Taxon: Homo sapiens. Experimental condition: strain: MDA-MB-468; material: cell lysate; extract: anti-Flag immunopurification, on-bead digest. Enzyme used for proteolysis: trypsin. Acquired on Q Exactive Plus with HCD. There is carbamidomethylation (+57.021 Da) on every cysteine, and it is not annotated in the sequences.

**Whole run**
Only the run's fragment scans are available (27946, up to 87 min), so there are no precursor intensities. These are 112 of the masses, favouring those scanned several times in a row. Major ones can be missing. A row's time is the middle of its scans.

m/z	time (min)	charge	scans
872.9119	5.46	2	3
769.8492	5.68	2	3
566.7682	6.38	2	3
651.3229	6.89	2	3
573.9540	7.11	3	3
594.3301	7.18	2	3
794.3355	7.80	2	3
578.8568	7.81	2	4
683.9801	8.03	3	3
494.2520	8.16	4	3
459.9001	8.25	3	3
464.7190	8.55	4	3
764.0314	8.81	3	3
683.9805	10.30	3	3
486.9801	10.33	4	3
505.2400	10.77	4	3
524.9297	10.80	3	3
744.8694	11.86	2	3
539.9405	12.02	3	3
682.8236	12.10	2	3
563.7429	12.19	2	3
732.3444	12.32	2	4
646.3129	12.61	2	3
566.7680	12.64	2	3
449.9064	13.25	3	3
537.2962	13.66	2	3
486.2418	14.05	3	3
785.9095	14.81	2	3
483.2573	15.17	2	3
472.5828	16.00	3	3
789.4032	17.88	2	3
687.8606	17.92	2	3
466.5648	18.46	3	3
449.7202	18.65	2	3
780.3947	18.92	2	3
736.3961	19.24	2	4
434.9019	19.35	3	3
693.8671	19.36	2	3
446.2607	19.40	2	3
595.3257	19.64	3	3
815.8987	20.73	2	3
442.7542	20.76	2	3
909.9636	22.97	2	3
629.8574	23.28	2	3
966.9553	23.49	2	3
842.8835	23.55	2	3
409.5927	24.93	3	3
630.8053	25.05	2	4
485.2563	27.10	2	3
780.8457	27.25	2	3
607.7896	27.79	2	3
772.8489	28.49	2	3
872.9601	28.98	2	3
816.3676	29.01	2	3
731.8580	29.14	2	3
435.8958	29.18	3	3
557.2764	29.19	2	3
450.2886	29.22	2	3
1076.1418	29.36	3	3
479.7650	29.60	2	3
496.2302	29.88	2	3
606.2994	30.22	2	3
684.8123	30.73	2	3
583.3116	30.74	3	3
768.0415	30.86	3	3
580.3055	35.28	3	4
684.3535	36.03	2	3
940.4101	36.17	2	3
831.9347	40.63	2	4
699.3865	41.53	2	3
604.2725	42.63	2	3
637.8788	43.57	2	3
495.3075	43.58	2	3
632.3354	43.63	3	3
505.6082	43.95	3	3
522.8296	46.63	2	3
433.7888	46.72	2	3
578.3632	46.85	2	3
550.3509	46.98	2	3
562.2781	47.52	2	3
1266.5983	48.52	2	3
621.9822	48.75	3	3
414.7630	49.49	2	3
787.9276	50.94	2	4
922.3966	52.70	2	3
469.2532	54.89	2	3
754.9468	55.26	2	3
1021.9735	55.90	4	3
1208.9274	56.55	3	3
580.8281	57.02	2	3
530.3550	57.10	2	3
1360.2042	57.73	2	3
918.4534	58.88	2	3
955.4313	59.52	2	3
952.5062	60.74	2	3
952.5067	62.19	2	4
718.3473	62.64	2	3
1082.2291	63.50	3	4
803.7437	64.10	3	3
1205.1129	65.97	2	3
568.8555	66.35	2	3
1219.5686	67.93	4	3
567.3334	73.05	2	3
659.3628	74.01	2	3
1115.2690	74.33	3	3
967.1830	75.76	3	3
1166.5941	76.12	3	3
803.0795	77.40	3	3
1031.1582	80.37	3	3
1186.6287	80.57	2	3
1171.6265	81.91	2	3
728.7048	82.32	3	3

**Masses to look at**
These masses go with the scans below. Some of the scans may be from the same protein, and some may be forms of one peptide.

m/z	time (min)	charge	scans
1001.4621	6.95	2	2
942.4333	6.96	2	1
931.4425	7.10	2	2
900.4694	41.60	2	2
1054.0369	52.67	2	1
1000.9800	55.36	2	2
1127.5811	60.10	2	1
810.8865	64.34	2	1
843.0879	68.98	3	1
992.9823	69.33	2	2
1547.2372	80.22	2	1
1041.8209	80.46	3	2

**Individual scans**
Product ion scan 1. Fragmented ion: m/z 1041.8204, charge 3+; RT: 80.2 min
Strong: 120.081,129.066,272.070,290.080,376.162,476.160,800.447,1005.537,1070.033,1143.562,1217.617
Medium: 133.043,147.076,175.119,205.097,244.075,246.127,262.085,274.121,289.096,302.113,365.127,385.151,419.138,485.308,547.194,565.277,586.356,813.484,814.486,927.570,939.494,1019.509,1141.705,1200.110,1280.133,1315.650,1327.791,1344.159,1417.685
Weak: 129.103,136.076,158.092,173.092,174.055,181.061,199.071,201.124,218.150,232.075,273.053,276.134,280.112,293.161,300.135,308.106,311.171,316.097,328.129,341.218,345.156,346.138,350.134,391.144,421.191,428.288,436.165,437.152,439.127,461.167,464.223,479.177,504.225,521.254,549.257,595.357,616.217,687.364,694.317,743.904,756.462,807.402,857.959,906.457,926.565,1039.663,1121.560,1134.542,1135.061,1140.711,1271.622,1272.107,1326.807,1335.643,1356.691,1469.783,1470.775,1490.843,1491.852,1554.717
Assignments:
120.081,imm F
129.066,int(GA)
133.043,imm C(cam)
136.076,imm Y
158.092,y(1)-NH3
173.092,int(TA)
175.119,y(1)
205.097,int(FG)
232.075,int(AC)
246.127,int(CL-CO)
262.085,a(2)
272.070,b(2)-H2O
274.121,int(CL)
276.134,int(FGA)
280.112,int(CF-CO)
289.096,int(GAC)
290.080,b(2)
308.106,int(CF)
365.127,int(CFG)
376.162,y(2)-NH3
419.138,b(3)-H2O
421.191,int(CLF)
436.165,int(CFGA)
437.152,b(3)
439.127,int(CYD)
464.223,y(3)
476.160,b(4)-H2O
547.194,b(5)-H2O
565.277,y(4)
687.364,y(11)^2
694.317,y(5)
743.904,y(12)^2
800.447,y(13)^2
807.402,y(6)
857.959,y(14)^2
906.457,y(7)
939.494,y(15)^2
1005.537,y(8)
1019.509,y(16)^2
1070.033,y(17)^2
1135.061,y(18)-NH3^2
1143.562,y(18)^2
1200.110,y(19)^2
1217.617,y(10)
1271.622,y(20)-NH3^2
1280.133,y(20)^2
1315.650,y(21)^2
1335.643,y(22)-NH3^2
1344.159,y(22)^2
1356.691,y(11)-NH3
1417.685,y(23)^2
1469.783,y(12)-NH3
1470.775,y(12)-NH3 13C
What it could be:
  ECFGACLFTCYDLLRPDVVLETAW(diox)R	90%

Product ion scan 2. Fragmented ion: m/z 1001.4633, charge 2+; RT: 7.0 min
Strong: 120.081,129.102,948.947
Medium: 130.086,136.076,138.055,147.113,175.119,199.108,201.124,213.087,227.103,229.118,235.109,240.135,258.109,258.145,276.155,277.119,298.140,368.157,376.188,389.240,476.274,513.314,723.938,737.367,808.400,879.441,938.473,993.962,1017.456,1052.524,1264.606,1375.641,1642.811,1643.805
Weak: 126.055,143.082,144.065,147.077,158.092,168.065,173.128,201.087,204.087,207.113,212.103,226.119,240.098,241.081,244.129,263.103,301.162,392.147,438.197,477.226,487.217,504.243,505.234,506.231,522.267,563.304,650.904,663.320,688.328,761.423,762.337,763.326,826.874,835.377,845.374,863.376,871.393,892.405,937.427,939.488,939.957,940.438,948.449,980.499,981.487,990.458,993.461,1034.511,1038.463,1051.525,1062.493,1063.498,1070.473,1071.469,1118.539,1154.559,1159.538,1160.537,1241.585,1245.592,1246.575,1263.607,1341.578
Assignments:
120.081,imm F
129.102,y(1)-H2O
130.086,y(1)-NH3
147.113,y(1)
201.124,a(2)
229.118,b(2)
258.145,y(2)-H2O
276.155,y(2)
376.188,b(3)
389.240,y(3)
392.147,int(DFE)
476.274,y(4)
487.217,b(4)-H2O
505.234,b(4)
563.304,y(5)
737.367,y(7)
762.337,b(6)
808.400,y(8)
What it could be:
  LDFEQEMAMVASSSSLEK	99%

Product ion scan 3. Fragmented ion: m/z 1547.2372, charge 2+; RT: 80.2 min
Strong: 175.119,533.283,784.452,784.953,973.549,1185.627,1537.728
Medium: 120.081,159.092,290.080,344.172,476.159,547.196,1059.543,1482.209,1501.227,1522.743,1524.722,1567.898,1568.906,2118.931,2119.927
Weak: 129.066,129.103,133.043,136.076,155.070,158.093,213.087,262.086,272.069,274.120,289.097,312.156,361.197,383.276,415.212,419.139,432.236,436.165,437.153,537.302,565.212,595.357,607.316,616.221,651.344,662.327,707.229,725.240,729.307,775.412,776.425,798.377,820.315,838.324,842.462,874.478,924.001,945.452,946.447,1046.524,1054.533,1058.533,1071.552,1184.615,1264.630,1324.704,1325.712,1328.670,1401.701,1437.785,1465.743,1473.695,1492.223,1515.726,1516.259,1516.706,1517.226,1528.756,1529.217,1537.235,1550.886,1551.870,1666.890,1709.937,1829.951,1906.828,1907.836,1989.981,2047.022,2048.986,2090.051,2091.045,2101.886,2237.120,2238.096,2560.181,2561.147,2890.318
Assignments:
120.081,imm F
129.066,int(GA)
133.043,imm C(cam)
136.076,imm Y
158.093,y(1)-NH3
159.092,imm W
175.119,y(1)
213.087,int(PD)
262.086,a(2)
272.069,b(2)-H2O
274.120,int(CL)
289.097,int(GAC)
290.080,b(2)
312.156,int(PDV)
344.172,y(2)-NH3
361.197,y(2)
383.276,int(LLR)
415.212,y(3)-NH3
419.139,b(3)-H2O
432.236,y(3)
436.165,int(CFGA)
437.153,b(3)
476.159,b(4)-H2O
533.283,y(4)
547.196,b(5)-H2O
565.212,b(5)
662.327,y(5)
707.229,b(6)-H2O
725.240,b(6)
775.412,y(6)
784.452,y(13)^2
784.953,y(13)^2 13C
820.315,b(7)-H2O
838.324,b(7)
874.478,y(7)
973.549,y(8)
1071.552,y(9)-NH3
1185.627,y(10)
1324.704,y(11)-NH3
1325.712,y(11)-NH3 13C
1401.701,y(23)^2
1437.785,y(12)-NH3
1537.235,p-H2O^2
1537.728,p-NH3^2
1567.898,y(13)
1568.906,y(13) 13C
1906.828,b(15)
1907.836,b(15) 13C
2090.051,y(17)-NH3
2091.045,y(17)-NH3 13C
2101.886,b(17)-NH3
2237.120,y(18)-NH3
What it could be:
  ECFGACLFTCYDLLRPDVVLETAWR at M+2	99%

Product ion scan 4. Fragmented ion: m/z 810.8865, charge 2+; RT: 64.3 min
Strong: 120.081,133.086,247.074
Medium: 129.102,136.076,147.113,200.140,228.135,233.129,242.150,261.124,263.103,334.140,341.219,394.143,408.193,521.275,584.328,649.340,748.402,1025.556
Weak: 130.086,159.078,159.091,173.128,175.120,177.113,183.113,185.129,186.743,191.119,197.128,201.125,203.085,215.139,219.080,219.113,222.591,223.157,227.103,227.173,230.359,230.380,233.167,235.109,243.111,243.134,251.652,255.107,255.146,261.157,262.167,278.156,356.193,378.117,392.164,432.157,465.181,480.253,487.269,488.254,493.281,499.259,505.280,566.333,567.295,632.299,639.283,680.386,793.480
Assignments:
120.081,imm F
129.102,y(1)-H2O
130.086,y(1)-NH3
136.076,imm Y
147.113,y(1)
219.080,a(2)
247.074,b(2)
261.124,y(2)-NH3
278.156,y(2)
334.140,int(DFA)
341.219,int(IQV)
392.164,int(MPY)
394.143,b(3)
408.193,int(PYF)
465.181,b(4)
487.269,y(4)-H2O
488.254,y(4)-NH3
505.280,y(4)
521.275,int(PYFI)
748.402,y(6)-NH3
1025.556,y(8)
What it could be:
  MDFAMPYFIQVMK	99%

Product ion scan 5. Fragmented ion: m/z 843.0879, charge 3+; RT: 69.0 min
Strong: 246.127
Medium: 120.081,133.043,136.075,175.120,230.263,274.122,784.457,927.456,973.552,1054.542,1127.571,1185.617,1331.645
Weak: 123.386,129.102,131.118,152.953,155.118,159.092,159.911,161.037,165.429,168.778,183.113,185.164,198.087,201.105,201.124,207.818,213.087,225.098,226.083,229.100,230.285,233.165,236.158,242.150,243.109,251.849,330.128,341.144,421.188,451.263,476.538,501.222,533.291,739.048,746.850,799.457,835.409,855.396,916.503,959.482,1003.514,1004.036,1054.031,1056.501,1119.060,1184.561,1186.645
Assignments:
120.081,imm F
133.043,a(1)
136.075,imm Y
159.092,imm W
175.120,y(1)
213.087,int(PD)
246.127,a(2)
274.122,b(2)
421.188,b(3)
533.291,y(4)
784.457,y(13)^2
973.552,y(8)
1003.514,y(16)^2
1054.031,y(17)^2
1119.060,y(18)-NH3^2
1127.571,y(18)^2
1185.617,y(10)
What it could be:
  CLFTCYDLLRPDVVLETAWR	90%

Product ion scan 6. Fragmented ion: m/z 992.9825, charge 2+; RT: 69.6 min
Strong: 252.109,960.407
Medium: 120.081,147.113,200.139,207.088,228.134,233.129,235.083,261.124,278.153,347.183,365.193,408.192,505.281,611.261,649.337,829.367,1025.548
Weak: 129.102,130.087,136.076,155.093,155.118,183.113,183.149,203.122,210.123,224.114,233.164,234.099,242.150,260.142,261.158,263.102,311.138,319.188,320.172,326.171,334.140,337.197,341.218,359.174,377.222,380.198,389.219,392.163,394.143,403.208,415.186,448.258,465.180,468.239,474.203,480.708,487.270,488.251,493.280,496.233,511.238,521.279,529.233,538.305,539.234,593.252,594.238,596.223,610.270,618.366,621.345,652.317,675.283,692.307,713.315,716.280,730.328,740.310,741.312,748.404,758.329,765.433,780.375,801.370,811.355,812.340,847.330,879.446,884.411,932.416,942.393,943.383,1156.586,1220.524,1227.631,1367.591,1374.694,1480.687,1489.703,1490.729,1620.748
Relative to scan 4, this peptide measures about 364.19 Da heavier. The peaks in common include that scan's y(1), y(2), y(4) and y(8). Moved by the same mass: scan 4's b(2) to 611.261 (b(5) here), b(3) to 758.329 (b(6) here), b(4) to 829.367 (b(7) here).
Assignments:
120.081,imm F
129.102,y(1)-H2O
130.087,y(1)-NH3
136.076,imm Y
147.113,y(1)
200.139,int(NI-CO)
224.114,a(2)
228.134,int(NI)
233.164,int(FI-CO)
234.099,b(2)-H2O
235.083,b(2)-NH3
242.150,int(IQ)
252.109,b(2)
260.142,y(2)-H2O
261.124,y(2)-NH3
261.158,int(FI)
263.102,int(DF)
278.153,y(2)
311.138,int(YF)
334.140,int(DFA)
337.197,a(3)
341.218,int(IQV)
347.183,b(3)-H2O
359.174,int(NIM)
365.193,b(3)
377.222,y(3)
389.219,int(FIQ)
392.163,int(MPY)
394.143,int(MDF)
408.192,int(PYF)
465.180,int(MDFA)
468.239,a(4)
474.203,int(NIMD)
480.708,b(8)^2
487.270,y(4)-H2O
488.251,y(4)-NH3
496.233,b(4)
505.281,y(4)
521.279,int(PYFI)
529.233,b(9)^2
539.234,int(MPYF)
593.252,b(5)-H2O
594.238,b(5)-NH3
611.261,b(5)
618.366,y(5)
649.337,int(PYFIQ)
748.404,y(6)-NH3
758.329,b(6)
765.433,y(6)
801.370,a(7)
811.355,b(7)-H2O
812.340,b(7)-NH3
829.367,b(7)
932.416,a(8)
942.393,b(8)-H2O
943.383,b(8)-NH3
960.407,b(8)
1025.548,y(8)
1156.586,y(9)
1220.524,b(10)
1227.631,y(10)
1367.591,b(11)
1374.694,y(11)
1480.687,b(12)
What it could be:
  HNIMDFAMPYFIQVMK	99%

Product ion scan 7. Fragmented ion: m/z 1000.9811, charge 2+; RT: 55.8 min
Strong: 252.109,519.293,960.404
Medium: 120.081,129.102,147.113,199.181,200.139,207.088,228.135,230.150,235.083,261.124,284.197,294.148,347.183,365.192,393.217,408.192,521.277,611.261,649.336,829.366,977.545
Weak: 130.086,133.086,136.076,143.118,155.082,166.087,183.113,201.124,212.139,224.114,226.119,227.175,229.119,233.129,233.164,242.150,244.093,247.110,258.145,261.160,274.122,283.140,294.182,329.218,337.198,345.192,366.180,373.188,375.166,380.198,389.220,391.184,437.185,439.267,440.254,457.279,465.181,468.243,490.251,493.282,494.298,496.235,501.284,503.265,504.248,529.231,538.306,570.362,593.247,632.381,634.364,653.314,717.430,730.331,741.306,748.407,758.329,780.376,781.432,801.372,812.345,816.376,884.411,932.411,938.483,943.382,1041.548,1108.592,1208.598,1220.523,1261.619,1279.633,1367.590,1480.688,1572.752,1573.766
Compared with scan 6, the neutral mass is about 16.00 Da heavier. The peaks in common include scan 6's b(6), b(7), b(8), b(9)^2, b(10), b(11), b(12) and y(1). Shifted by that mass: that scan's y(2) to 294.148, y(3) to 393.217, y(4) to 521.277, y(5) to 634.364, y(6) to 781.432.
Assignments:
120.081,imm F
129.102,y(1)-H2O
130.086,y(1)-NH3
136.076,imm Y
147.113,y(1)
200.139,int(NI-CO)
224.114,a(2)
228.135,int(NI)
230.150,y(2)-CH4SO
233.129,int(PY-CO)
233.164,int(FI-CO)
235.083,b(2)-NH3
242.150,int(IQ)
247.110,int(VM(ox))
252.109,b(2)
261.124,int(PY)
261.160,int(FI)
294.148,y(2)
329.218,y(3)-CH4SO
337.198,a(3)
347.183,b(3)-H2O
365.192,b(3)
389.220,int(FIQ)
393.217,y(3)
408.192,int(PYF)
457.279,y(4)-CH4SO
465.181,int(MDFA)
496.235,b(4)
503.265,y(4)-H2O
504.248,y(4)-NH3
521.277,y(4)
529.231,b(9)^2
570.362,y(5)-CH4SO
593.247,b(5)-H2O
611.261,b(5)
634.364,y(5)
649.336,int(PYFIQ)
717.430,y(6)-CH4SO
730.331,a(6)
741.306,b(6)-NH3
748.407,int(PYFIQV)
758.329,b(6)
781.432,y(6)
801.372,a(7)
812.345,b(7)-NH3
829.366,b(7)
932.411,a(8)
943.382,b(8)-NH3
960.404,b(8)
977.545,y(8)-CH4SO
1041.548,y(8)
1108.592,y(9)-CH4SO
1220.523,b(10)
1367.590,b(11)
1480.688,b(12)
What it could be:
  HNIMDFAMPYFIQVM(ox)K	99%
Likely also present: KMDLTVNGEQLDLDPGQTLIYYVDEK, 3+, precursor 999.84. Ions: y(3) 391.184, y(4) 490.251, y(5) 653.314, y(6) 816.376, b(14) 1572.752

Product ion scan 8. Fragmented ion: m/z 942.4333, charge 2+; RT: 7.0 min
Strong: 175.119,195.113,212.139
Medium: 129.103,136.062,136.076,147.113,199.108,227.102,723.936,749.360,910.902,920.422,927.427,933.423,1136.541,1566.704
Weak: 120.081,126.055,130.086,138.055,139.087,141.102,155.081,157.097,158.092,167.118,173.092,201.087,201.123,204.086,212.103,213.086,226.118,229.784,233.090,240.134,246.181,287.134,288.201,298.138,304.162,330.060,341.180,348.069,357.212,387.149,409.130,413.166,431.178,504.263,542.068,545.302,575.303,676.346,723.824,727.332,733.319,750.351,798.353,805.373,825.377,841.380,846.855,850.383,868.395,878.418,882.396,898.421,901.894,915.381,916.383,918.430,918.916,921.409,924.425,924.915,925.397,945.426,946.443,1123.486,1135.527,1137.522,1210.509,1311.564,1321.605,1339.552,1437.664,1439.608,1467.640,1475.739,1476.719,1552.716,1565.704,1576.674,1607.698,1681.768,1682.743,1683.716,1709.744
Assignments: -
What it could be: unknown

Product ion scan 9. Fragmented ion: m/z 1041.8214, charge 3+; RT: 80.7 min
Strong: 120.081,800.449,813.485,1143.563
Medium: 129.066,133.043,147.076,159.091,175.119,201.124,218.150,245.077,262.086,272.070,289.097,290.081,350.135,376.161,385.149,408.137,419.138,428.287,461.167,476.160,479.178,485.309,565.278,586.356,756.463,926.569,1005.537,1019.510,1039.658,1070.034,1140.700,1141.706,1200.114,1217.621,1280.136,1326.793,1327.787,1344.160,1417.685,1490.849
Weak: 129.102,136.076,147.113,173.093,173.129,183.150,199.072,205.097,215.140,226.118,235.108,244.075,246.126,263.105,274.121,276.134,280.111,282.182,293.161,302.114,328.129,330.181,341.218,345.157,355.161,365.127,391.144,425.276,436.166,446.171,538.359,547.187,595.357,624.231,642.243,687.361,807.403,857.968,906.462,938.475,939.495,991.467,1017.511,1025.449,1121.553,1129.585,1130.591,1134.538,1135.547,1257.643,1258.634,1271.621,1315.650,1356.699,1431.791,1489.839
Same precursor as scan 1. The peaks in common include that scan's y(16)^2, y(17)^2, y(18)^2, y(19)^2, y(20)^2, y(21)^2, y(22)^2 and y(23)^2.
Assignments:
120.081,imm F
129.066,int(GA)
133.043,imm C(cam)
136.076,imm Y
159.091,imm W
173.093,int(TA)
175.119,y(1)
205.097,int(FG)
246.126,int(CL-CO)
262.086,a(2)
272.070,b(2)-H2O
274.121,int(CL)
276.134,int(FGA)
289.097,int(GAC)
290.081,b(2)
365.127,int(CFG)
376.161,y(2)-NH3
419.138,b(3)-H2O
436.166,int(CFGA)
476.160,b(4)-H2O
565.278,y(4)
687.361,y(11)^2
800.449,y(13)^2
807.403,y(6)
857.968,y(14)^2
906.462,y(7)
939.495,y(15)^2
1005.537,y(8)
1019.510,y(16)^2
1070.034,y(17)^2
1143.563,y(18)^2
1200.114,y(19)^2
1217.621,y(10)
1271.621,y(20)-NH3^2
1280.136,y(20)^2
1315.650,y(21)^2
1344.160,y(22)^2
1356.699,y(11)-NH3
1417.685,y(23)^2
What it could be:
  ECFGACLFTCYDLLRPDVVLETAW(diox)R	85%

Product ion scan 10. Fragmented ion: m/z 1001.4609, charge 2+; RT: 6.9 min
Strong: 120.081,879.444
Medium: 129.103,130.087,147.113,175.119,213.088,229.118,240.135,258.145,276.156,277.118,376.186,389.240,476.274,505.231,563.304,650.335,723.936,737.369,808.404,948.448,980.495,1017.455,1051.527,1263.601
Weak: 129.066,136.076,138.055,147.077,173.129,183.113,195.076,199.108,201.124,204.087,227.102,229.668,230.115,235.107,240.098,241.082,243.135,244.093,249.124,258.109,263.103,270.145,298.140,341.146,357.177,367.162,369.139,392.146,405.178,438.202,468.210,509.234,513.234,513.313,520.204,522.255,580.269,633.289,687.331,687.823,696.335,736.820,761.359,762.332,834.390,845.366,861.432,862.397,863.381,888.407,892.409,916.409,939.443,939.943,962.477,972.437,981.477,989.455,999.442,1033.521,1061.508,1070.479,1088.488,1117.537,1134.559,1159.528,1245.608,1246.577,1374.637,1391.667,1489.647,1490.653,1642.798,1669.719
Same precursor as scan 2 and at about the same time. The peaks in common include scan 2's b(6), y(1), y(2), y(3), y(4), y(5), y(7) and y(8).
Assignments:
120.081,imm F
129.103,y(1)-H2O
130.087,y(1)-NH3
147.113,y(1)
201.124,a(2)
229.118,b(2)
258.145,y(2)-H2O
276.156,y(2)
376.186,b(3)
389.240,y(3)
392.146,int(DFE)
405.178,int(FEQ)
476.274,y(4)
505.231,b(4)
520.204,int(DFEQ)
563.304,y(5)
633.289,b(5)
650.335,y(6)
737.369,y(7)
762.332,b(6)
808.404,y(8)
What it could be:
  LDFEQEMAMVASSSSLEK	99%

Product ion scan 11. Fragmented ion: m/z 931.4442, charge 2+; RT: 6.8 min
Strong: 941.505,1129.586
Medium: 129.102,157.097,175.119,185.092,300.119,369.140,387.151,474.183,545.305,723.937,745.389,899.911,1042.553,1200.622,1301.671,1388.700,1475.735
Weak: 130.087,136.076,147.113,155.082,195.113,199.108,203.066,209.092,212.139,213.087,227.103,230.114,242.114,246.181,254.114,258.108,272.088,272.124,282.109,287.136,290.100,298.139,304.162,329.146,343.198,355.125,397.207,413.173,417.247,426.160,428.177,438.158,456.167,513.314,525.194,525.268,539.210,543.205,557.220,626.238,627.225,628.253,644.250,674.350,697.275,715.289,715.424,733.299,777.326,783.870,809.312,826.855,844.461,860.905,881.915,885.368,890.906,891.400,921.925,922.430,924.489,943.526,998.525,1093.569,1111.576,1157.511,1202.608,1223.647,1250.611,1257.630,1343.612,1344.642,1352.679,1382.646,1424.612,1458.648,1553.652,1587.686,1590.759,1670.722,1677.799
Assignments:
157.097,a(2)
175.119,y(1)
185.092,b(2)
199.108,int(TP)
203.066,int(SD)
230.114,int(EQ-CO)
254.114,b(3)-H2O
258.108,int(EQ)
272.088,int(SDS-H2O)
272.124,b(3)
282.109,int(PSD-H2O)
287.136,y(2)-NH3
290.100,int(SDS)
300.119,int(PSD)
304.162,y(2)
329.146,int(AEQ)
369.140,b(4)-H2O
387.151,b(4)
397.207,int(PVAE)
417.247,y(3)
474.183,b(5)
525.268,int(PVAEQ)
543.205,b(6)-H2O
545.305,y(4)
644.250,b(7)-H2O
674.350,y(5)
715.289,b(8)-H2O
733.299,b(8)
745.389,y(6)
922.430,p-H2O^2
941.505,y(8)
1042.553,y(9)
1111.576,y(10)-H2O
1129.586,y(10)
1200.622,y(11)
1301.671,y(12)
1388.700,y(13)
1475.735,y(14)
1590.759,y(15)
1677.799,y(16)
What it could be:
  SPSDSSTASTPVAEQIER	99%

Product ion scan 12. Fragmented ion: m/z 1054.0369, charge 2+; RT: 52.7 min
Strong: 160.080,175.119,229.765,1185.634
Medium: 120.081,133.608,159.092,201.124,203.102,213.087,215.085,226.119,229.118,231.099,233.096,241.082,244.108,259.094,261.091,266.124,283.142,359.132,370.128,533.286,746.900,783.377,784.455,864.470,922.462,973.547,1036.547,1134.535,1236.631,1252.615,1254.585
Relative to scan 5, this peptide measures about 420.18 Da lighter. The peaks in common include scan 5's y(1), y(4), y(8), y(10) and y(13)^2.
Assignments:
159.092,imm W
175.119,y(1)
533.286,y(4)
784.455,y(13)^2
922.462,b(7)
973.547,y(8)
1134.535,b(9)
1185.634,y(10)
What it could be:
  TCYDLLRPDVVLETAWR	90%

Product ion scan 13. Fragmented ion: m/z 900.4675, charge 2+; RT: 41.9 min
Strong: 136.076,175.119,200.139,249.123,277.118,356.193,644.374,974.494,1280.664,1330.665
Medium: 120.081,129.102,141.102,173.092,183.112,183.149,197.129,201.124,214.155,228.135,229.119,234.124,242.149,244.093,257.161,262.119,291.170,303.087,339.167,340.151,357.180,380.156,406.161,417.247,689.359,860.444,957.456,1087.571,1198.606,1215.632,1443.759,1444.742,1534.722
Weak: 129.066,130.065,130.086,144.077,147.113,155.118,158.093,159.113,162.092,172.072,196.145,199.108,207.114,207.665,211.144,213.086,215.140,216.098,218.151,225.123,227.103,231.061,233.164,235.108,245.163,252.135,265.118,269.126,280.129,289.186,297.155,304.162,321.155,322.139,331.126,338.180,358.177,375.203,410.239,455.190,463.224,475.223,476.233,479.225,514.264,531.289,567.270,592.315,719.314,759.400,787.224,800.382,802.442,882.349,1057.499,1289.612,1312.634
Assignments:
158.093,y(1)-NH3
175.119,y(1)
304.162,y(2)
339.167,b(3)-H2O
340.151,b(3)-NH3
357.180,b(3)
358.177,y(3)-NH3
375.203,y(3)
567.270,b(5)-H2O
1087.571,y(9)
1198.606,y(10)-NH3
1215.632,y(10)
1443.759,y(12)
What it could be:
  QEVDLQQLIRDSAER	85%

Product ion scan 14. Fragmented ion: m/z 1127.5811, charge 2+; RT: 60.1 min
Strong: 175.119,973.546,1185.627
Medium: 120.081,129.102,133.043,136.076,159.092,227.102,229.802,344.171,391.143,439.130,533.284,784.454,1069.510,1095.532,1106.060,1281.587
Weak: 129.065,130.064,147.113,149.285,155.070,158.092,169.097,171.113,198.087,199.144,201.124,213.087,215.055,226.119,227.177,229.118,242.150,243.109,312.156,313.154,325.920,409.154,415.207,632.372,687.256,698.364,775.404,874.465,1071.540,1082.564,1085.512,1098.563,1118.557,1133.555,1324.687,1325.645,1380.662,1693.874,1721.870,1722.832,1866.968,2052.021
Compared with scan 12, this peptide measures about 147.09 Da heavier. Recurring here: scan 12's y(1), y(4), y(8), y(10) and y(13)^2.
Assignments:
120.081,imm F
133.043,imm C(cam)
136.076,imm Y
158.092,y(1)-NH3
159.092,imm W
175.119,y(1)
199.144,int(VV)
201.124,int(DL-CO)
213.087,int(PD)
227.177,int(LL)
229.118,int(DL)
312.156,int(PDV)
344.171,y(2)-NH3
391.143,b(3)-H2O
409.154,b(3)
415.207,y(3)-NH3
439.130,int(CYD)
533.284,y(4)
687.256,b(5)
775.404,y(6)
784.454,y(13)^2
874.465,y(7)
973.546,y(8)
1069.510,b(8)
1071.540,y(9)-NH3
1118.557,p-H2O^2
1185.627,y(10)
1281.587,b(10)
1324.687,y(11)-NH3
1380.662,b(11)
1721.870,b(14)
What it could be:
  FTCYDLLRPDVVLETAWR	90%

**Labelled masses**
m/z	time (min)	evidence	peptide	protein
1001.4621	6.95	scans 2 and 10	LDFEQEMAMVASSSSLEK	POTEJ
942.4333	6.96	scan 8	unassigned	-
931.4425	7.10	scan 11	SPSDSSTASTPVAEQIER	DBN1
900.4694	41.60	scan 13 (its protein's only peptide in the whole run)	QEVDLQQLIRDSAER	GSDME (rests on one peptide)
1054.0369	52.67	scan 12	TCYDLLRPDVVLETAWR	CLTC
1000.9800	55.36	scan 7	HNIMDFAMPYFIQVM(ox)K	CLTC
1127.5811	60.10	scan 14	FTCYDLLRPDVVLETAWR	CLTC
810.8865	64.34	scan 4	MDFAMPYFIQVMK	CLTC
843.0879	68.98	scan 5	CLFTCYDLLRPDVVLETAWR	CLTC
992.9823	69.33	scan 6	HNIMDFAMPYFIQVMK	CLTC
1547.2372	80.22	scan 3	ECFGACLFTCYDLLRPDVVLETAWR at M+2	CLTC
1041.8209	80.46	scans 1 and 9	ECFGACLFTCYDLLRPDVVLETAW(diox)R	CLTC

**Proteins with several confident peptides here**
- Scans 1, 3, 4, 5, 6, 7, 9, 12 and 14: 6 peptides of Clathrin heavy chain 1 (CLTC, Q00610). These scans cover residues 1564-1604 of its 1675 residues.